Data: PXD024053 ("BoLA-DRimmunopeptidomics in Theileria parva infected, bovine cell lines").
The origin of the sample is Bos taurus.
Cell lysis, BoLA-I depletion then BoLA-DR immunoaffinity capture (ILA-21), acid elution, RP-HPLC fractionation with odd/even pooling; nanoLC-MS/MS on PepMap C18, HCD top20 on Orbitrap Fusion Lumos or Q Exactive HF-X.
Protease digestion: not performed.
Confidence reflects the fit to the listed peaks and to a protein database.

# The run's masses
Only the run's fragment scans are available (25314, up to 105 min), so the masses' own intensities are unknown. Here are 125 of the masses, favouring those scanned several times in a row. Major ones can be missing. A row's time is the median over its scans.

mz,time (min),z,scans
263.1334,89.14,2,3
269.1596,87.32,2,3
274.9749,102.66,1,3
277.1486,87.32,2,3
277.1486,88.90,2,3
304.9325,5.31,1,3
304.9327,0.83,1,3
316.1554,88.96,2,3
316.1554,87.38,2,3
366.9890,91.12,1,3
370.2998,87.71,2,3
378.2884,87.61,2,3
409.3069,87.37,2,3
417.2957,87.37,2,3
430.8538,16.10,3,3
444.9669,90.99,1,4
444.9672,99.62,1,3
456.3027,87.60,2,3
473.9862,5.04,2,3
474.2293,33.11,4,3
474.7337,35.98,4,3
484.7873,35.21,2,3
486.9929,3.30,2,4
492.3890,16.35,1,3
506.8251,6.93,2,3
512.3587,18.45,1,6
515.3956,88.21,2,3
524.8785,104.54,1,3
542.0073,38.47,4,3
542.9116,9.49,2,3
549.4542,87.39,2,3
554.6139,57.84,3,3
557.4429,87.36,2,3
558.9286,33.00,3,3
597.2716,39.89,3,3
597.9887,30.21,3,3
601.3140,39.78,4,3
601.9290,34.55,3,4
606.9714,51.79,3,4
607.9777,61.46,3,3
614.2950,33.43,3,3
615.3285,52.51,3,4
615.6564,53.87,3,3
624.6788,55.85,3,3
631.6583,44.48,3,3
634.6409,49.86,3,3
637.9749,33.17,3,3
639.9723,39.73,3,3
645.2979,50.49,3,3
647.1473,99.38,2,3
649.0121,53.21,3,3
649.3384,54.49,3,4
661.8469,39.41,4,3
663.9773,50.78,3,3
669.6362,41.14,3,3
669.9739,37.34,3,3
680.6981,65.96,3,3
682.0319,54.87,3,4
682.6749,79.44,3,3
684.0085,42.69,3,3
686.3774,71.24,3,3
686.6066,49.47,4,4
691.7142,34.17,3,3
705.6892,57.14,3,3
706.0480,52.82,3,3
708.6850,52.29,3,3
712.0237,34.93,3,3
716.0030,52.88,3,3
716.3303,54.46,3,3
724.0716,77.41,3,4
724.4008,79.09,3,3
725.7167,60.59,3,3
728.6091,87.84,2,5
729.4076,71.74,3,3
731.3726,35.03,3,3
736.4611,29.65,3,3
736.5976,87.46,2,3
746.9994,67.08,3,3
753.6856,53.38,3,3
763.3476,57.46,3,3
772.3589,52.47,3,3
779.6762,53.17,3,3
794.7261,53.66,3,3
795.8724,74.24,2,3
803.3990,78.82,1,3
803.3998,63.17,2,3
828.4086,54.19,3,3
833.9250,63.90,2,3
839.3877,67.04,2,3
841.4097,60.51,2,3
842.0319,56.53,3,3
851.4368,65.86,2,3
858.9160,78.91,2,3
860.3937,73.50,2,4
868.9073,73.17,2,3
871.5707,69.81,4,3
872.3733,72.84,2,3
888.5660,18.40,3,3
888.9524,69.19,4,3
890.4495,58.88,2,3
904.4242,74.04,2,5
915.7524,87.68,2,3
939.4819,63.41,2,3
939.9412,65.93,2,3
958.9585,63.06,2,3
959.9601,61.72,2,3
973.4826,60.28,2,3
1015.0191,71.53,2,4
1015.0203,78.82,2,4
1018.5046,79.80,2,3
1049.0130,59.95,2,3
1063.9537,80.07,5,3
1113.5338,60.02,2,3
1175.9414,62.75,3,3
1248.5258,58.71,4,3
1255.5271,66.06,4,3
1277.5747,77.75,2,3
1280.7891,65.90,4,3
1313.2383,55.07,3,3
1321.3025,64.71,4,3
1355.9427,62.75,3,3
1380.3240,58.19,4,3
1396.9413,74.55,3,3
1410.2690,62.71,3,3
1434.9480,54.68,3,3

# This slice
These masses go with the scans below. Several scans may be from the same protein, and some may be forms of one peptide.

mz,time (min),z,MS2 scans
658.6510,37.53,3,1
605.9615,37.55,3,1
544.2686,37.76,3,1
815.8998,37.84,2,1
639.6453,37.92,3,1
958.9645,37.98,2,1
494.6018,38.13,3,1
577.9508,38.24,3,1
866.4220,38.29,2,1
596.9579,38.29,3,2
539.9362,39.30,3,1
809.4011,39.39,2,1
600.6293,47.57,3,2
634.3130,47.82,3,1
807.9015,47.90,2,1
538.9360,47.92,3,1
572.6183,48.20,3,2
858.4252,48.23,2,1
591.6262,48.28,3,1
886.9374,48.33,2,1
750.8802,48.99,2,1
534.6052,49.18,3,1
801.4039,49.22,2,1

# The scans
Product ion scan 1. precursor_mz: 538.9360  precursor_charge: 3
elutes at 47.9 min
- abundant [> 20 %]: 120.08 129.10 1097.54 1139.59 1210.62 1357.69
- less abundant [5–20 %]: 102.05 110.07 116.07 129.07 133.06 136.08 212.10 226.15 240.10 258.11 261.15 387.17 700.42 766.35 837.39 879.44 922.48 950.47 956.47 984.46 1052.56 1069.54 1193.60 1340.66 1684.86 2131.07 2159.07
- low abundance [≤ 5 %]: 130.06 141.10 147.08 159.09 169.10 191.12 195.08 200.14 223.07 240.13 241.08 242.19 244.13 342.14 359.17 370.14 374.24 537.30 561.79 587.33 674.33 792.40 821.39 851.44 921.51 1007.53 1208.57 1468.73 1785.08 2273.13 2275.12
Fragment assignments:
mz,ion
133.06,y1
261.15,y2
374.24,y3
537.30,y4
921.51,y7
1052.56,y8
1139.59,y9
1210.62,y10
1357.69,y11
258.11,b2
244.13,y2-NH3
561.79,y9-NH3++
1193.60,y10-NH3
1340.66,y11-NH3
1468.73,y12-NH3
240.10,b2-H2O
241.08,b2-NH3
387.17,b3-H2O
102.05,a1
120.08,Imm-F
136.08,Imm-Y
ID: EQFASMRDLYIKN - secure
Source protein: Ras-related protein Rap-2c (RAP2C, Q08DI5)

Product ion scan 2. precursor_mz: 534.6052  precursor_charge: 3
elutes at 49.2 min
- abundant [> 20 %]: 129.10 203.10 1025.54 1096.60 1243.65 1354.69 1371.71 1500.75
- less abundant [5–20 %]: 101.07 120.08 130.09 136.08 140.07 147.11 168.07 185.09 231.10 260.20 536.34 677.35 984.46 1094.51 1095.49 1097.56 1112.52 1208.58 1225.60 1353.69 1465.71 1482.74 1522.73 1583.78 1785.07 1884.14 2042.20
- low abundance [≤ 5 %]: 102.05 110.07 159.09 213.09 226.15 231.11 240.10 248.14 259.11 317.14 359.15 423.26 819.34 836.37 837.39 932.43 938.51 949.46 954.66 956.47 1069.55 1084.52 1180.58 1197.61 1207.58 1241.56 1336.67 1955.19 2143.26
Fragment assignments:
mz,ion
147.11,y1
260.20,y2
423.26,y3
536.34,y4
938.51,y7
1025.54,y8
1243.65,y10
1371.71,y11
1500.75,y12
231.10,b2
359.15,b3
129.10,y1-H2O
130.09,y1-NH3
1353.69,y11-H2O
1354.69,y11-NH3
677.35,y11-H2O++
1482.74,y12-H2O
213.09,b2-H2O
203.10,a2
101.07,Imm-Q
102.05,Imm-E
120.08,Imm-F
136.08,Imm-Y
ID: TEQFASMRDLYIK - secure
Source protein: Ras-related protein Rap-2c (RAP2C, Q08DI5)

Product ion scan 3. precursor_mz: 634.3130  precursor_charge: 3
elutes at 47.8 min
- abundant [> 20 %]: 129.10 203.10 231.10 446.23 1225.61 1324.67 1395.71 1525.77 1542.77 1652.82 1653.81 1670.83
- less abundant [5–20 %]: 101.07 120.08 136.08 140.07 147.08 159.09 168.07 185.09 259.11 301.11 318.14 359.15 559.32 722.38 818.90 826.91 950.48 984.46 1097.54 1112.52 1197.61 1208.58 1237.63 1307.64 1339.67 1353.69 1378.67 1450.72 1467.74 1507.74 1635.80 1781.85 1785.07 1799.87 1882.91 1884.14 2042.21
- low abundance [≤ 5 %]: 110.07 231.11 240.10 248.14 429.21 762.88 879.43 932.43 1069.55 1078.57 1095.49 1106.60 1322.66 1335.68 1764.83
Relative to scan 2, the neutral mass is about 299.12 Da heavier. Shared peaks include scan 2's b2 and b3. Shifted by that mass: that scan's y1 to 446.23 (y4 here), y2 to 559.32 (y5 here), y3 to 722.38 (y6 here), y7 to 1237.63 (y10 here), y8 to 1324.67 (y11 here).
Fragment assignments:
mz,ion
147.08,y1
318.14,y3
446.23,y4
559.32,y5
722.38,y6
1106.60,y9
1237.63,y10
1324.67,y11
1395.71,y12
1542.77,y13
1670.83,y14
1799.87,y15
231.10,b2
359.15,b3
301.11,y3-NH3
429.21,y4-NH3
1307.64,y11-NH3
1378.67,y12-NH3
762.88,y13-H2O++
1652.82,y14-H2O
1653.81,y14-NH3
826.91,y14-H2O++
1781.85,y15-H2O
203.10,a2
101.07,Imm-Q
120.08,Imm-F
136.08,Imm-Y
ID: TEQFASMRDLYIKNGQ - secure
Source protein: Ras-related protein Rap-2c (RAP2C, Q08DI5)

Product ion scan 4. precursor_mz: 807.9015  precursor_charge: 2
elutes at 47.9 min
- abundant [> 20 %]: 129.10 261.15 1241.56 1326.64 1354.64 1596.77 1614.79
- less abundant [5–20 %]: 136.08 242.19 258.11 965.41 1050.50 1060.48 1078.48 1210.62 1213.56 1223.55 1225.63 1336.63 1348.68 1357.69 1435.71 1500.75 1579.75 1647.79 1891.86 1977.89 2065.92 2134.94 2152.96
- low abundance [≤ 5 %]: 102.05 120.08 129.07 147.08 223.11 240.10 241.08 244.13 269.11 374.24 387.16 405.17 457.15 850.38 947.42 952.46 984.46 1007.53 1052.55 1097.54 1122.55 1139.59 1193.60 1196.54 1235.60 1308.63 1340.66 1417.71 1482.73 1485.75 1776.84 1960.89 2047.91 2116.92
Same neutral mass as scan 1, at another charge and at about the same time. The peaks in common include that scan's b2, y2, y3, y8, y9, y10 and y11.
Fragment assignments:
mz,ion
261.15,y2
374.24,y3
1052.55,y8
1139.59,y9
1210.62,y10
1357.69,y11
1485.75,y12
258.11,b2
405.17,b3
850.38,b7
965.41,b8
1241.56,b10
1354.64,b11
1482.73,b12
244.13,y2-NH3
1122.55,y9-NH3
1193.60,y10-NH3
1340.66,y11-NH3
240.10,b2-H2O
241.08,b2-NH3
387.16,b3-H2O
1060.48,b9-H2O
1223.55,b10-H2O
1336.63,b11-H2O
102.05,a1
1213.56,a10
1326.64,a11
1614.79,parent
242.19,int IK
120.08,Imm-F
136.08,Imm-Y
ID: EQFASMRDLYIKN - secure
Source protein: Ras-related protein Rap-2c (RAP2C, Q08DI5)

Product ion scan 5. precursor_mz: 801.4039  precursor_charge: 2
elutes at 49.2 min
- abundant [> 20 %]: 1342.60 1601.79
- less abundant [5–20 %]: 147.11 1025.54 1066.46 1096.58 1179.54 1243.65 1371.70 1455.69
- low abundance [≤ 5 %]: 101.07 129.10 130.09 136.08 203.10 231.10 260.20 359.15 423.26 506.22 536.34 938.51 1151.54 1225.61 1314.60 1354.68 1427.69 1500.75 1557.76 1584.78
The same neutral mass as scan 2, in a different charge state and at about the same time. Shared peaks include scan 2's y2, y3, y4, y7, y8, y10, y11 and y12.
Fragment assignments:
mz,ion
147.11,y1
260.20,y2
423.26,y3
536.34,y4
938.51,y7
1025.54,y8
1096.58,y9
1243.65,y10
1371.70,y11
1500.75,y12
231.10,b2
359.15,b3
506.22,b4
1066.46,b9
1179.54,b10
1342.60,b11
1455.69,b12
129.10,y1-H2O
130.09,y1-NH3
1354.68,y11-NH3
203.10,a2
1151.54,a10
1314.60,a11
1427.69,a12
1601.79,parent
101.07,Imm-Q
136.08,Imm-Y
ID: TEQFASMRDLYIK - secure
Source protein: Ras-related protein Rap-2c (RAP2C, Q08DI5)

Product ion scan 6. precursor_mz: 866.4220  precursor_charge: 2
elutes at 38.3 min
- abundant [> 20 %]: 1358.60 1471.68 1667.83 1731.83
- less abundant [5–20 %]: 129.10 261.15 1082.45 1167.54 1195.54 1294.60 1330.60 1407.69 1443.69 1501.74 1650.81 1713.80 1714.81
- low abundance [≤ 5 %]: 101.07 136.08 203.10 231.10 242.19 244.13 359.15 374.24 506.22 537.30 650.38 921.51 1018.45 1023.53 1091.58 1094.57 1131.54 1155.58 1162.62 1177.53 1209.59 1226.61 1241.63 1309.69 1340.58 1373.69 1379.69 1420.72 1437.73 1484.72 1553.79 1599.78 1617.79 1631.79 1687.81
Against scan 4, the neutral mass is about 117.04 Da heavier. Recurring here: that scan's y2 and y3. Shifted by that mass: that scan's b8 to 1082.45 (b9 here), b10 to 1358.60 (b11 here), b11 to 1471.68 (b12 here), b12 to 1599.78 (b13 here).
Fragment assignments:
mz,ion
261.15,y2
374.24,y3
537.30,y4
650.38,y5
921.51,y7
1155.58,y9
1226.61,y10
1373.69,y11
1501.74,y12
231.10,b2
359.15,b3
506.22,b4
1082.45,b9
1195.54,b10
1358.60,b11
1471.68,b12
1599.78,b13
244.13,y2-NH3
1091.58,y9-CH4SO
1162.62,y10-CH4SO
1209.59,y10-NH3
1309.69,y11-CH4SO
1484.72,y12-NH3
1018.45,b9-CH4SO
1131.54,b10-CH4SO
1177.53,b10-H2O
1294.60,b11-CH4SO
1340.58,b11-H2O
1407.69,b12-CH4SO
203.10,a2
1167.54,a10
1330.60,a11
1443.69,a12
1731.83,parent
101.07,Imm-Q
136.08,Imm-Y
ID: TEQFASM[Oxidation]RDLYIKN - secure
Source protein: Ras-related protein Rap-2c (RAP2C, Q08DI5)

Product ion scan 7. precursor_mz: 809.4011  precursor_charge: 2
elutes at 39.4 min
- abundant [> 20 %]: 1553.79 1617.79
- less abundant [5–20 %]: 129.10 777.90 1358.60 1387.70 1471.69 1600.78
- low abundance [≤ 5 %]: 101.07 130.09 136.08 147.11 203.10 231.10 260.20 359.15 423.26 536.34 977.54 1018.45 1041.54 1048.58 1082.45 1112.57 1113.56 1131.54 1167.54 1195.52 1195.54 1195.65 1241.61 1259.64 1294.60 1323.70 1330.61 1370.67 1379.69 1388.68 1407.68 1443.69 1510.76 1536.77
Relative to scan 2, this peptide measures about 15.99 Da heavier. The peaks in common include scan 2's b2, b3, y1, y2, y3 and y4. Shifted by that mass: that scan's y8 to 1041.54, y10 to 1259.64, y11 to 1387.70.
Fragment assignments:
mz,ion
147.11,y1
260.20,y2
423.26,y3
536.34,y4
1041.54,y8
1112.57,y9
1259.64,y10
1387.70,y11
231.10,b2
359.15,b3
1082.45,b9
1195.54,b10
1358.60,b11
1471.69,b12
129.10,y1-H2O
130.09,y1-NH3
977.54,y8-CH4SO
1048.58,y9-CH4SO
1323.70,y11-CH4SO
1370.67,y11-NH3
1018.45,b9-CH4SO
1131.54,b10-CH4SO
1294.60,b11-CH4SO
1407.68,b12-CH4SO
203.10,a2
1167.54,a10
1330.61,a11
1443.69,a12
1617.79,parent
101.07,Imm-Q
136.08,Imm-Y
ID: TEQFASM[Oxidation]RDLYIK - secure
Source protein: Ras-related protein Rap-2c (RAP2C, Q08DI5)

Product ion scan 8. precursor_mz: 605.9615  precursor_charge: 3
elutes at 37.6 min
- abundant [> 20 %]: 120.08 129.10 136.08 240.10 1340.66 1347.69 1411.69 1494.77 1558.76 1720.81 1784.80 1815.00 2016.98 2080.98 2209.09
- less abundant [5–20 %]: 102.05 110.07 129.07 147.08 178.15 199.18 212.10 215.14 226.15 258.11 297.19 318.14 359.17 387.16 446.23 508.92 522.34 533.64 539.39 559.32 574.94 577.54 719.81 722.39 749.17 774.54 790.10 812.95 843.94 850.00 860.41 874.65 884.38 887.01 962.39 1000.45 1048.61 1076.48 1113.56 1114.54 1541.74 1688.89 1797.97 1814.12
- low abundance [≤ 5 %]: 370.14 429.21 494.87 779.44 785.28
Relative to scan 3, the neutral mass is about 85.05 Da lighter. The peaks in common include scan 3's y1, y3, y4, y5 and y6.
Fragment assignments:
mz,ion
147.08,y1
318.14,y3
446.23,y4
559.32,y5
722.39,y6
1340.66,y11
1411.69,y12
1558.76,y13
258.11,b2
129.07,y1-H2O
429.21,y4-NH3
1347.69,y12-CH4SO
1494.77,y13-CH4SO
1541.74,y13-NH3
240.10,b2-H2O
387.16,b3-H2O
1076.48,b9-H2O
102.05,a1
120.08,Imm-F
136.08,Imm-Y
ID: EQFASM[Oxidation]RDLYIKNGQ - secure
Source protein: Ras-related protein Rap-2c (RAP2C, Q08DI5)

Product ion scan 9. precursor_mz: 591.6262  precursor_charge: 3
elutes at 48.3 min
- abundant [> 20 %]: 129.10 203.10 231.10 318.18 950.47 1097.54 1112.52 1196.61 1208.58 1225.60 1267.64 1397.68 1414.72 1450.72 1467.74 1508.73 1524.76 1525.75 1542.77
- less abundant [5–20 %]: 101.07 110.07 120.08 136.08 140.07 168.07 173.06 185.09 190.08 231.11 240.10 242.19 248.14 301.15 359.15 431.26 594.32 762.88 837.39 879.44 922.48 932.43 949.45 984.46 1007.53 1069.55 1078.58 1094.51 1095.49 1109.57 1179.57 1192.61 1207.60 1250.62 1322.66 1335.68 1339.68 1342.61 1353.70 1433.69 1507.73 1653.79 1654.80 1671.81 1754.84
Against scan 3, the neutral mass is about 128.06 Da lighter. The peaks in common include scan 3's b2 and b3. Shifted by that mass: that scan's y3 to 190.08 (y2 here), y4 to 318.18 (y3 here), y5 to 431.26 (y4 here), y6 to 594.32 (y5 here), y10 to 1109.57 (y9 here).
Fragment assignments:
mz,ion
190.08,y2
318.18,y3
431.26,y4
594.32,y5
1109.57,y9
1196.61,y10
1267.64,y11
1414.72,y12
1542.77,y13
1671.81,y14
231.10,b2
359.15,b3
1342.61,b11
173.06,y2-NH3
301.15,y3-NH3
1250.62,y11-NH3
1397.68,y12-NH3
1524.76,y13-H2O
1525.75,y13-NH3
762.88,y13-H2O++
1653.79,y14-H2O
1654.80,y14-NH3
203.10,a2
242.19,int IK
101.07,Imm-Q
120.08,Imm-F
136.08,Imm-Y
ID: TEQFASMRDLYIKNG - secure
Source protein: Ras-related protein Rap-2c (RAP2C, Q08DI5)

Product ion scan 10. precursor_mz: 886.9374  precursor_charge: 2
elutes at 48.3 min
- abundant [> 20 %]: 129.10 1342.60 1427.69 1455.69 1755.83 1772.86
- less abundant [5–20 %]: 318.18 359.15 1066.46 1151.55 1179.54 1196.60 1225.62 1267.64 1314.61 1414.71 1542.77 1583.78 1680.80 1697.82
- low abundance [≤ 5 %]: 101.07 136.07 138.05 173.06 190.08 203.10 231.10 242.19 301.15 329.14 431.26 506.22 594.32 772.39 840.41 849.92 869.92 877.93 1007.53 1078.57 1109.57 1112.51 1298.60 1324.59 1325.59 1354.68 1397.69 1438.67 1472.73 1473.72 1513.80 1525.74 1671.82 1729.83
Same neutral mass as scan 9, in a different charge state and at about the same time. The peaks in common include that scan's y4, y5, y9, y10, y11, y12, y13 and y14.
Fragment assignments:
mz,ion
190.08,y2
318.18,y3
431.26,y4
594.32,y5
1109.57,y9
1196.60,y10
1267.64,y11
1414.71,y12
1542.77,y13
1671.82,y14
231.10,b2
359.15,b3
506.22,b4
1066.46,b9
1179.54,b10
1342.60,b11
1455.69,b12
1583.78,b13
1697.82,b14
173.06,y2-NH3
301.15,y3-NH3
1397.69,y12-NH3
1525.74,y13-NH3
1324.59,b11-H2O
1325.59,b11-NH3
1438.67,b12-NH3
1680.80,b14-NH3
840.41,b14-H2O++
203.10,a2
1151.55,a10
1314.61,a11
1427.69,a12
877.93,parent-H2O++
1772.86,parent
242.19,int IK
101.07,Imm-Q
136.07,Imm-Y
ID: TEQFASMRDLYIKNG - secure
Source protein: Ras-related protein Rap-2c (RAP2C, Q08DI5)

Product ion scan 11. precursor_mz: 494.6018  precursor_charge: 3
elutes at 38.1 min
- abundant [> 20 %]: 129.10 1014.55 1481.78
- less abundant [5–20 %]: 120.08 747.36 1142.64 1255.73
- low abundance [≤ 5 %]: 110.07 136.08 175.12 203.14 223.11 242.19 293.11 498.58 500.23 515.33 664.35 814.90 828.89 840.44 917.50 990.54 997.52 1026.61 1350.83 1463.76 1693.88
Fragment assignments:
mz,ion
175.12,y1
515.33,y4
917.50,y7
1014.55,y8
1142.64,y9
1255.73,y10
997.52,y8-NH3
1481.78,parent
242.19,int IK
500.23,int PMRD
ID: [Gln->pyro-Glu]-QDIKPMRDQIVR - secure
Source protein: Ras-related protein Rap-2c (RAP2C, Q08DI5)

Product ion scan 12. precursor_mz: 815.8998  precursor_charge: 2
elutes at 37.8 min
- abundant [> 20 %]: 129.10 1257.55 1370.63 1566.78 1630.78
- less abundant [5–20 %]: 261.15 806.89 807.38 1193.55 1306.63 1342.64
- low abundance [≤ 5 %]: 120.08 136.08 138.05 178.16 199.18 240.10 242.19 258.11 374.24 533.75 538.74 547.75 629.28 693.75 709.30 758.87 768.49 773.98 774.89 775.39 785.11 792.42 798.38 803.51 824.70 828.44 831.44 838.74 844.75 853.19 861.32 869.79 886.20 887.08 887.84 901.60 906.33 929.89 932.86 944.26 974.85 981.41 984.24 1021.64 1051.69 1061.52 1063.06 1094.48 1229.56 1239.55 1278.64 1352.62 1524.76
Against scan 4, this peptide measures about 16.00 Da heavier. Recurring here: scan 4's b2, y2 and y3. Shifted by that mass: scan 4's b8 to 981.41, b10 to 1257.55, b11 to 1370.63.
Fragment assignments:
mz,ion
261.15,y2
374.24,y3
258.11,b2
981.41,b8
1094.48,b9
547.75,b9++
1257.55,b10
629.28,b10++
1370.63,b11
240.10,b2-H2O
538.74,b9-H2O++
1193.55,b10-CH4SO
1239.55,b10-H2O
1306.63,b11-CH4SO
1352.62,b11-H2O
1229.56,a10
1342.64,a11
806.89,parent-H2O++
807.38,parent-NH3++
1630.78,parent
120.08,Imm-F
136.08,Imm-Y
ID: EQFASM[Oxidation]RDLYIKN - probable
Source protein: Ras-related protein Rap-2c (RAP2C, Q08DI5)

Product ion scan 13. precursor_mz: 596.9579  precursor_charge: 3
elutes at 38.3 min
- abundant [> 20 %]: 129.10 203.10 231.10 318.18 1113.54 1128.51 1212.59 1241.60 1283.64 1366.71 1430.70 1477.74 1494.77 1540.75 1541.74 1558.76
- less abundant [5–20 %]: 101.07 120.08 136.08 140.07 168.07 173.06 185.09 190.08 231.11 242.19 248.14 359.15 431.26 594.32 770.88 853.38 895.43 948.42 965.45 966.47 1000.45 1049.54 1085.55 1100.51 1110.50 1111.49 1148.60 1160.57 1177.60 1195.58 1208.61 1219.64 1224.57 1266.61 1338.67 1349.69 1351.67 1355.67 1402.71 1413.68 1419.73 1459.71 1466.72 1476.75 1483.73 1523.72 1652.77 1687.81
Relative to scan 10, the neutral mass is about 15.99 Da heavier. Recurring here: scan 10's b2, b3, y2, y3, y4 and y5. Moved by the same mass: that scan's y10 to 1212.59, y11 to 1283.64, y12 to 1430.70, y13 to 1558.76, y14 to 1687.81.
Fragment assignments:
mz,ion
190.08,y2
318.18,y3
431.26,y4
594.32,y5
1212.59,y10
1283.64,y11
1430.70,y12
1558.76,y13
1687.81,y14
231.10,b2
359.15,b3
173.06,y2-NH3
1148.60,y10-CH4SO
1195.58,y10-NH3
1219.64,y11-CH4SO
1266.61,y11-NH3
1366.71,y12-CH4SO
1413.68,y12-NH3
1494.77,y13-CH4SO
1540.75,y13-H2O
1541.74,y13-NH3
770.88,y13-H2O++
203.10,a2
242.19,int IK
101.07,Imm-Q
120.08,Imm-F
136.08,Imm-Y
ID: TEQFASM[Oxidation]RDLYIKNG - secure
Source protein: Ras-related protein Rap-2c (RAP2C, Q08DI5)

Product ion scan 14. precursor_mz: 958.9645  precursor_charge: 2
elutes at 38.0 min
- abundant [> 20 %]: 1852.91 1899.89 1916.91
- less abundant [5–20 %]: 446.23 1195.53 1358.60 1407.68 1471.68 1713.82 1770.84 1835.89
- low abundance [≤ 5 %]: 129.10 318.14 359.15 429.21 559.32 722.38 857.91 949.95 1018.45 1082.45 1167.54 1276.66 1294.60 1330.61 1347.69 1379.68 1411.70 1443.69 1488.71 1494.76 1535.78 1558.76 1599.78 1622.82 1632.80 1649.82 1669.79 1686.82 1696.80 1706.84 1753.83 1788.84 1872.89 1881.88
Against scan 3, this peptide measures about 16.00 Da heavier. Shared peaks include scan 3's b3, y3, y4, y5 and y6. Shifted by that mass: that scan's y12 to 1411.70, y13 to 1558.76, y14 to 1686.82.
Fragment assignments:
mz,ion
318.14,y3
446.23,y4
559.32,y5
722.38,y6
1411.70,y12
1558.76,y13
1686.82,y14
359.15,b3
1082.45,b9
1195.53,b10
1358.60,b11
1471.68,b12
1599.78,b13
1713.82,b14
1770.84,b15
429.21,y4-NH3
1276.66,y11-CH4SO
1347.69,y12-CH4SO
1494.76,y13-CH4SO
1622.82,y14-CH4SO
1669.79,y14-NH3
1018.45,b9-CH4SO
1294.60,b11-CH4SO
1407.68,b12-CH4SO
1535.78,b13-CH4SO
1649.82,b14-CH4SO
1696.80,b14-NH3
1706.84,b15-CH4SO
1753.83,b15-NH3
1167.54,a10
1443.69,a12
949.95,parent-H2O++
1916.91,parent
ID: TEQFASM[Oxidation]RDLYIKNGQ - secure
Source protein: Ras-related protein Rap-2c (RAP2C, Q08DI5)

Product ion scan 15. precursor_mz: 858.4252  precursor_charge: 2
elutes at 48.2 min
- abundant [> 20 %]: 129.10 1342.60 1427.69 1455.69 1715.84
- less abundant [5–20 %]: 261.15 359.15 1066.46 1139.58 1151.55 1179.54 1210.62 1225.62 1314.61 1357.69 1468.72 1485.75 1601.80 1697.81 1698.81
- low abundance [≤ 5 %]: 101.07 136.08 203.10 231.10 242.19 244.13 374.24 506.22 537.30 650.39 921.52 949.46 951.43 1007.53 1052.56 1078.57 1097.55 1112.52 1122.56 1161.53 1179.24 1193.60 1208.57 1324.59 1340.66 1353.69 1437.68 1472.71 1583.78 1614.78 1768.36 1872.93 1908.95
Against scan 6, the neutral mass is about 15.99 Da lighter. The peaks in common include scan 6's b2, b3, b4, y2, y3, y4, y5 and y7. Shifted by that mass: that scan's b9 to 1066.46, b10 to 1179.54, b11 to 1342.60, b12 to 1455.69, b13 to 1583.78.
Fragment assignments:
mz,ion
261.15,y2
374.24,y3
537.30,y4
650.39,y5
921.52,y7
1052.56,y8
1139.58,y9
1210.62,y10
1357.69,y11
1485.75,y12
1614.78,y13
231.10,b2
359.15,b3
506.22,b4
951.43,b8
1066.46,b9
1179.54,b10
1342.60,b11
1455.69,b12
1583.78,b13
244.13,y2-NH3
1122.56,y9-NH3
1193.60,y10-NH3
1340.66,y11-NH3
1468.72,y12-NH3
1161.53,b10-H2O
1324.59,b11-H2O
1437.68,b12-H2O
203.10,a2
1151.55,a10
1314.61,a11
1427.69,a12
1715.84,parent
242.19,int IK
101.07,Imm-Q
136.08,Imm-Y
ID: TEQFASMRDLYIKN - secure
Source protein: Ras-related protein Rap-2c (RAP2C, Q08DI5)

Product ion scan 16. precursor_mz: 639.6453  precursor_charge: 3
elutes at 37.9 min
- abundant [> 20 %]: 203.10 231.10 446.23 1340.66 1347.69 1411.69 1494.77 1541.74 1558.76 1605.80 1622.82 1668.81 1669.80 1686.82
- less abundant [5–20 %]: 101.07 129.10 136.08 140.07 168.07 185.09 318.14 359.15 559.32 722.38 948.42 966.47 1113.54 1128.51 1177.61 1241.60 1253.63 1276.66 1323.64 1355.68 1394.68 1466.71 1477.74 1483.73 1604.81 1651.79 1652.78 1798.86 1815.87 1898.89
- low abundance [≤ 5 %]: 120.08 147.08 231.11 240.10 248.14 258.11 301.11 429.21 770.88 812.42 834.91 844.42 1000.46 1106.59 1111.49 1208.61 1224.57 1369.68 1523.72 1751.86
Same neutral mass as scan 14, in a different charge state and at about the same time. Shared peaks include scan 14's b3, y3, y4, y5, y6, y12, y13 and y14.
Fragment assignments:
mz,ion
147.08,y1
318.14,y3
446.23,y4
559.32,y5
722.38,y6
1106.59,y9
1253.63,y10
1340.66,y11
1411.69,y12
1558.76,y13
1686.82,y14
1815.87,y15
231.10,b2
359.15,b3
301.11,y3-NH3
429.21,y4-NH3
1276.66,y11-CH4SO
1323.64,y11-NH3
1347.69,y12-CH4SO
1394.68,y12-NH3
1494.77,y13-CH4SO
1541.74,y13-NH3
770.88,y13-H2O++
1622.82,y14-CH4SO
1668.81,y14-H2O
1669.80,y14-NH3
834.91,y14-H2O++
1751.86,y15-CH4SO
203.10,a2
240.10,int EQ-H2O
258.11,int EQ
101.07,Imm-Q
120.08,Imm-F
136.08,Imm-Y
ID: TEQFASM[Oxidation]RDLYIKNGQ - secure
Source protein: Ras-related protein Rap-2c (RAP2C, Q08DI5)

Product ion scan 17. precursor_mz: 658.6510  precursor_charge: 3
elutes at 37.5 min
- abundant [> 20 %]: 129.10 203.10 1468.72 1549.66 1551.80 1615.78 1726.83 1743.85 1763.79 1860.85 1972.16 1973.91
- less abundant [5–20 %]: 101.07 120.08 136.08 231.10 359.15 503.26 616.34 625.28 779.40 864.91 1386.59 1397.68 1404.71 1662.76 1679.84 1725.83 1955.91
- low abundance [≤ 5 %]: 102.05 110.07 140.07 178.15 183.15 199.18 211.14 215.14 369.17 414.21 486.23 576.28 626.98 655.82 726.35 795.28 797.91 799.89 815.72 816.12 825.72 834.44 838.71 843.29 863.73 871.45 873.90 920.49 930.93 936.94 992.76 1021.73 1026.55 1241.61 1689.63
Relative to scan 14, the neutral mass is about 57.02 Da heavier. Shared peaks include scan 14's b3. Shifted by that mass: that scan's y4 to 503.26 (y5 here), y5 to 616.34 (y6 here), y6 to 779.40 (y7 here), y12 to 1468.72 (y13 here), y13 to 1615.78 (y14 here).
Fragment assignments:
mz,ion
503.26,y5
616.34,y6
779.40,y7
655.82,y11++
1397.68,y12
1468.72,y13
1615.78,y14
1743.85,y15
936.94,y16++
231.10,b2
359.15,b3
486.23,y5-NH3
1404.71,y13-CH4SO
726.35,y13-NH3++
799.89,y14-NH3++
1679.84,y15-CH4SO
1725.83,y15-H2O
1726.83,y15-NH3
203.10,a2
101.07,Imm-Q
102.05,Imm-E
120.08,Imm-F
136.08,Imm-Y
ID: TEQFASM[Oxidation]RDLYIKNGQG - secure
Source protein: Ras-related protein Rap-2c (RAP2C, Q08DI5)

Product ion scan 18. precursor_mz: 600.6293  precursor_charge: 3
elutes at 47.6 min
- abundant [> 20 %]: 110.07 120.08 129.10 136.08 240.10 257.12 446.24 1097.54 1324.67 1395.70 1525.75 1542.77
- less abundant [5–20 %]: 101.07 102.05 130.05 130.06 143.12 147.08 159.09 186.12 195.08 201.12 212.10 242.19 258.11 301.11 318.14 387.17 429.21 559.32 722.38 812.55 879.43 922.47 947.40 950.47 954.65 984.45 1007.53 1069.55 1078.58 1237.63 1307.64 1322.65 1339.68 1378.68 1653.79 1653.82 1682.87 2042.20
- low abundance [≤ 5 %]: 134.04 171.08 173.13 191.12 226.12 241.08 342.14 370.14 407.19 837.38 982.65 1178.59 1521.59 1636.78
Against scan 8, the neutral mass is about 16.00 Da lighter. The peaks in common include scan 8's b2, y1, y3, y4, y5 and y6. Shifted by that mass: that scan's y11 to 1324.67, y12 to 1395.70, y13 to 1542.77.
Fragment assignments:
mz,ion
147.08,y1
318.14,y3
446.24,y4
559.32,y5
722.38,y6
1237.63,y10
1324.67,y11
1395.70,y12
1542.77,y13
258.11,b2
1653.79,b14
130.05,y1-NH3
301.11,y3-NH3
429.21,y4-NH3
1307.64,y11-NH3
1378.68,y12-NH3
1525.75,y13-NH3
240.10,b2-H2O
241.08,b2-NH3
387.17,b3-H2O
947.40,b8-H2O
1636.78,b14-NH3
102.05,a1
242.19,int IK
101.07,Imm-Q
120.08,Imm-F
136.08,Imm-Y
ID: EQFASMRDLYIKNGQ - secure
Source protein: Ras-related protein Rap-2c (RAP2C, Q08DI5)

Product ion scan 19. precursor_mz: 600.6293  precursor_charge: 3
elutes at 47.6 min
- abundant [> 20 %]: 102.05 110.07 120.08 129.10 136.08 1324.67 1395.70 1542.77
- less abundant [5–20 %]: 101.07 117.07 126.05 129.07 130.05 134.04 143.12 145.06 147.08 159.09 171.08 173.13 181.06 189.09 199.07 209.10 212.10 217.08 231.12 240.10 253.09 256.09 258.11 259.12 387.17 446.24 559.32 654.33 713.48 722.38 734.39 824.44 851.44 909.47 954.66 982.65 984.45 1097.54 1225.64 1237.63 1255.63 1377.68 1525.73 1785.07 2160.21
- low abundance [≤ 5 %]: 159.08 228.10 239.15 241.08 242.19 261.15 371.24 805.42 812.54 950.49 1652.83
Same precursor as scan 18 and at about the same time. Shared peaks include that scan's y1, y4, y5, y6, y10, y11, y12 and y13.
Fragment assignments:
mz,ion
147.08,y1
446.24,y4
559.32,y5
722.38,y6
950.49,y8
1237.63,y10
1324.67,y11
1395.70,y12
1542.77,y13
258.11,b2
129.07,y1-H2O
130.05,y1-NH3
654.33,y11-NH3++
1377.68,y12-H2O
1525.73,y13-NH3
1652.83,y14-H2O
240.10,b2-H2O
241.08,b2-NH3
387.17,b3-H2O
102.05,a1
159.08,int AS
242.19,int IK
101.07,Imm-Q
120.08,Imm-F
136.08,Imm-Y
ID: EQFASMRDLYIKNGQ - secure
Source protein: Ras-related protein Rap-2c (RAP2C, Q08DI5)

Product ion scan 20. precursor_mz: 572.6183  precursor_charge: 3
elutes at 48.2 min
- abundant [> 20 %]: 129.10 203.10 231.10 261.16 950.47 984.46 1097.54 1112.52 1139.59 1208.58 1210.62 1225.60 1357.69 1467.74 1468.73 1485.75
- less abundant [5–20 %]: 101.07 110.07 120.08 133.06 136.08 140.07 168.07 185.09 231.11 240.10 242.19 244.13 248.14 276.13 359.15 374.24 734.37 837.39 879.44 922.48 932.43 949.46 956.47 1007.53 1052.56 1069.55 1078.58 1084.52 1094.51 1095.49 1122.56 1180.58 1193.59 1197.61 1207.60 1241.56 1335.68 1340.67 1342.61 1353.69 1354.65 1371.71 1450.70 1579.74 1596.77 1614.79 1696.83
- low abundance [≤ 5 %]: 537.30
Same neutral mass as scan 15, in a different charge state and at about the same time. The peaks in common include scan 15's y3, y4, y8, y9, y10, y11, y12 and y13.
Fragment assignments:
mz,ion
133.06,y1
261.16,y2
374.24,y3
537.30,y4
1052.56,y8
1139.59,y9
1210.62,y10
1357.69,y11
1485.75,y12
1614.79,y13
231.10,b2
359.15,b3
1342.61,b11
244.13,y2-NH3
1122.56,y9-NH3
1193.59,y10-NH3
1340.67,y11-NH3
1467.74,y12-H2O
1468.73,y12-NH3
734.37,y12-H2O++
1596.77,y13-H2O
203.10,a2
242.19,int IK
248.14,int QF-CO
276.13,int QF
101.07,Imm-Q
120.08,Imm-F
136.08,Imm-Y
ID: TEQFASMRDLYIKN - secure
Source protein: Ras-related protein Rap-2c (RAP2C, Q08DI5)

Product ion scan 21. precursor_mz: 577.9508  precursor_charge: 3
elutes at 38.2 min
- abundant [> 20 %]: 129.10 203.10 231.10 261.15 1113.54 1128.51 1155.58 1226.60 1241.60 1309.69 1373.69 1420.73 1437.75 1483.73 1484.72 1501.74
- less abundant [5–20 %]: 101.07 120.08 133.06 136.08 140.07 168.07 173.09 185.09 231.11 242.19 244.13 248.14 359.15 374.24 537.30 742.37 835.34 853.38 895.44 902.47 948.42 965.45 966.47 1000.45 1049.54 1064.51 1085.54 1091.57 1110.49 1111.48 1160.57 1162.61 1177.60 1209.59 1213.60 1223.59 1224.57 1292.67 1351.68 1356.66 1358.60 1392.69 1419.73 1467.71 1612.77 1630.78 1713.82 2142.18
The same neutral mass as scan 6, at another charge and at about the same time. Shared peaks include scan 6's b3, b11, y2, y3, y4, y9, y11 and y12.
Fragment assignments:
mz,ion
133.06,y1
261.15,y2
374.24,y3
537.30,y4
1155.58,y9
1373.69,y11
1501.74,y12
1630.78,y13
231.10,b2
359.15,b3
1358.60,b11
244.13,y2-NH3
1091.57,y9-CH4SO
1209.59,y10-NH3
1309.69,y11-CH4SO
1356.66,y11-NH3
1437.75,y12-CH4SO
1483.73,y12-H2O
1484.72,y12-NH3
742.37,y12-H2O++
1612.77,y13-H2O
203.10,a2
242.19,int IK
101.07,Imm-Q
120.08,Imm-F
136.08,Imm-Y
ID: TEQFASM[Oxidation]RDLYIKN - secure
Source protein: Ras-related protein Rap-2c (RAP2C, Q08DI5)

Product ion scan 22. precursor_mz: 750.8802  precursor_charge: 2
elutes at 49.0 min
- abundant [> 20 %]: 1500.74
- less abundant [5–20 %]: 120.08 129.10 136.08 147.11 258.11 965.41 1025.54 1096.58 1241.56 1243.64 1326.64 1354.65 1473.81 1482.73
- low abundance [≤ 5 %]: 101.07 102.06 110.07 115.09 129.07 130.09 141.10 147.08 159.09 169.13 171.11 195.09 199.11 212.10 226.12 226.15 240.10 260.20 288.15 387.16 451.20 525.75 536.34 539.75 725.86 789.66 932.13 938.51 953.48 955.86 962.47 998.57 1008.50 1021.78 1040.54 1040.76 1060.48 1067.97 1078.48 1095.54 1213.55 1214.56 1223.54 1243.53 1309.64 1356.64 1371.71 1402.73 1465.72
Against scan 5, the neutral mass is about 101.05 Da lighter. Recurring here: that scan's y1, y2, y4, y7, y8, y9, y10 and y11. Moved by the same mass: that scan's b3 to 258.11 (b2 here), b9 to 965.41 (b8 here), b10 to 1078.48 (b9 here), b11 to 1241.56 (b10 here), b12 to 1354.65 (b11 here).
Fragment assignments:
mz,ion
147.11,y1
260.20,y2
536.34,y4
938.51,y7
1025.54,y8
1096.58,y9
1243.64,y10
1371.71,y11
258.11,b2
965.41,b8
1078.48,b9
539.75,b9++
1241.56,b10
1354.65,b11
129.10,y1-H2O
130.09,y1-NH3
240.10,b2-H2O
387.16,b3-H2O
1060.48,b9-H2O
1223.54,b10-H2O
102.06,a1
1326.64,a11
1500.74,parent
101.07,Imm-Q
120.08,Imm-F
136.08,Imm-Y
ID: EQFASMRDLYIK - secure
Source protein: Ras-related protein Rap-2c (RAP2C, Q08DI5)

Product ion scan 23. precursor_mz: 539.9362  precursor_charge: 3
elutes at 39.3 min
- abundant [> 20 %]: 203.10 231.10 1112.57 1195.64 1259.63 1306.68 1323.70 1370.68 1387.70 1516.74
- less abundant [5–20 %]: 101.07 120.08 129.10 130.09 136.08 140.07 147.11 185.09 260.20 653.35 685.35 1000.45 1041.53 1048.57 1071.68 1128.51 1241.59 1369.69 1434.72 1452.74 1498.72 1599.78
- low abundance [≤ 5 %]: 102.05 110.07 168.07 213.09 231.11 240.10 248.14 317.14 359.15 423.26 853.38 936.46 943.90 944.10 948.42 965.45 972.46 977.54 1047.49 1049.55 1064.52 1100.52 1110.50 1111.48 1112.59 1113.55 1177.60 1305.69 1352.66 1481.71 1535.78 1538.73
Same neutral mass as scan 7, in a different charge state and at about the same time. Recurring here: that scan's b3, y1, y2, y3, y8, y9, y10 and y11.
Fragment assignments:
mz,ion
147.11,y1
260.20,y2
423.26,y3
1041.53,y8
1112.57,y9
1259.63,y10
1387.70,y11
1516.74,y12
231.10,b2
359.15,b3
129.10,y1-H2O
130.09,y1-NH3
977.54,y8-CH4SO
1048.57,y9-CH4SO
1195.64,y10-CH4SO
1323.70,y11-CH4SO
1369.69,y11-H2O
1370.68,y11-NH3
685.35,y11-H2O++
1452.74,y12-CH4SO
1498.72,y12-H2O
213.09,b2-H2O
203.10,a2
101.07,Imm-Q
102.05,Imm-E
120.08,Imm-F
136.08,Imm-Y
ID: TEQFASM[Oxidation]RDLYIK - secure
Source protein: Ras-related protein Rap-2c (RAP2C, Q08DI5)

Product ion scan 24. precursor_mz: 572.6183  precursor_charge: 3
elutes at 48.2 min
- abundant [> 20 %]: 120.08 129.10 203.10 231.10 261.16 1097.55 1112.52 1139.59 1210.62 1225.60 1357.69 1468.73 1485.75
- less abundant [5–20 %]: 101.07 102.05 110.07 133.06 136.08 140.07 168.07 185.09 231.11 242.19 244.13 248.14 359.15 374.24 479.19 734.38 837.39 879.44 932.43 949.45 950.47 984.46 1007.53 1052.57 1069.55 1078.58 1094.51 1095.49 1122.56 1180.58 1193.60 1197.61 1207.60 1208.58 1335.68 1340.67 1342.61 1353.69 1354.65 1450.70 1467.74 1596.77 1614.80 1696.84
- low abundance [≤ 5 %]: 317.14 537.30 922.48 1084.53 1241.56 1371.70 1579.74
The same precursor as scan 20 and at about the same time. The peaks in common include that scan's y2, y3, y4, y9, y10, y11, y12 and y13.
Fragment assignments:
mz,ion
133.06,y1
261.16,y2
374.24,y3
537.30,y4
1139.59,y9
1210.62,y10
1357.69,y11
1485.75,y12
1614.80,y13
231.10,b2
359.15,b3
1342.61,b11
244.13,y2-NH3
1122.56,y9-NH3
1193.60,y10-NH3
1340.67,y11-NH3
1467.74,y12-H2O
1468.73,y12-NH3
734.38,y12-H2O++
1596.77,y13-H2O
203.10,a2
242.19,int IK
101.07,Imm-Q
102.05,Imm-E
120.08,Imm-F
136.08,Imm-Y
ID: TEQFASMRDLYIKN - secure
Source protein: Ras-related protein Rap-2c (RAP2C, Q08DI5)

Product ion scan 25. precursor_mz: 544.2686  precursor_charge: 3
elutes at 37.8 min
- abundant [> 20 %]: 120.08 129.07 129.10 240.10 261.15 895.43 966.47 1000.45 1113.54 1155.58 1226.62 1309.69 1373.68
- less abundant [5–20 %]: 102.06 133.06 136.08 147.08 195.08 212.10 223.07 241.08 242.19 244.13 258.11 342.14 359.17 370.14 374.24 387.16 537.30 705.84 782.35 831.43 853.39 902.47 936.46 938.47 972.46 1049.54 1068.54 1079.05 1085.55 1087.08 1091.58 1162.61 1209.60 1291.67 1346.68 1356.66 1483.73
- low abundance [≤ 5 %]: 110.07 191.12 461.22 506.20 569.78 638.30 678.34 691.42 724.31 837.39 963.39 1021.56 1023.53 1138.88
Same neutral mass as scan 12, at another charge and at about the same time. Recurring here: that scan's b2, y2 and y3.
Fragment assignments:
mz,ion
133.06,y1
261.15,y2
374.24,y3
537.30,y4
1068.54,y8
1155.58,y9
1226.62,y10
1373.68,y11
258.11,b2
244.13,y2-NH3
1091.58,y9-CH4SO
569.78,y9-NH3++
1162.61,y10-CH4SO
1209.60,y10-NH3
1309.69,y11-CH4SO
1356.66,y11-NH3
678.34,y11-H2O++
1483.73,y12-H2O
240.10,b2-H2O
241.08,b2-NH3
387.16,b3-H2O
963.39,b8-H2O
102.06,a1
242.19,int IK
506.20,int SM[Oxidation]RD
120.08,Imm-F
136.08,Imm-Y
ID: EQFASM[Oxidation]RDLYIKN - secure
Source protein: Ras-related protein Rap-2c (RAP2C, Q08DI5)

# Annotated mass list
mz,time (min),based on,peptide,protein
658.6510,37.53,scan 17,TEQFASM[Oxidation]RDLYIKNGQG,RAP2C
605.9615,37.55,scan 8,EQFASM[Oxidation]RDLYIKNGQ,RAP2C
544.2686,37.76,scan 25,EQFASM[Oxidation]RDLYIKN,RAP2C
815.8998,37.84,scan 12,EQFASM[Oxidation]RDLYIKN,RAP2C
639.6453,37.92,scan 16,TEQFASM[Oxidation]RDLYIKNGQ,RAP2C
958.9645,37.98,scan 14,TEQFASM[Oxidation]RDLYIKNGQ,RAP2C
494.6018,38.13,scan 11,[Gln->pyro-Glu]-QDIKPMRDQIVR,RAP2C
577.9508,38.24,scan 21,TEQFASM[Oxidation]RDLYIKN,RAP2C
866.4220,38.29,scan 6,TEQFASM[Oxidation]RDLYIKN,RAP2C
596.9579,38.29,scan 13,TEQFASM[Oxidation]RDLYIKNG,RAP2C
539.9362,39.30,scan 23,TEQFASM[Oxidation]RDLYIK,RAP2C
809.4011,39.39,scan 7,TEQFASM[Oxidation]RDLYIK,RAP2C
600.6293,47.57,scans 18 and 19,EQFASMRDLYIKNGQ,RAP2C
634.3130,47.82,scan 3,TEQFASMRDLYIKNGQ,RAP2C
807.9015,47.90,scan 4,EQFASMRDLYIKN,RAP2C
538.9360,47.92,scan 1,EQFASMRDLYIKN,RAP2C
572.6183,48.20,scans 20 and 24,TEQFASMRDLYIKN,RAP2C
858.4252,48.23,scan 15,TEQFASMRDLYIKN,RAP2C
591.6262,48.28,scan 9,TEQFASMRDLYIKNG,RAP2C
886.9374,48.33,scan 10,TEQFASMRDLYIKNG,RAP2C
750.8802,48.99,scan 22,EQFASMRDLYIK,RAP2C
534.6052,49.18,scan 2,TEQFASMRDLYIK,RAP2C
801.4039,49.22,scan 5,TEQFASMRDLYIK,RAP2C

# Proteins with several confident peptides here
- Scans 1, 2, 3, 4, 5, 6, 7, 8, 9, 10, 11, 12, 13, 14, 15, 16, 17, 18, 19, 20, 21, 22, 23, 24 and 25: 9 peptides of Ras-related protein Rap-2c (RAP2C, Q08DI5). These scans cover residues 61-77 and 91-102 of its 183 residues.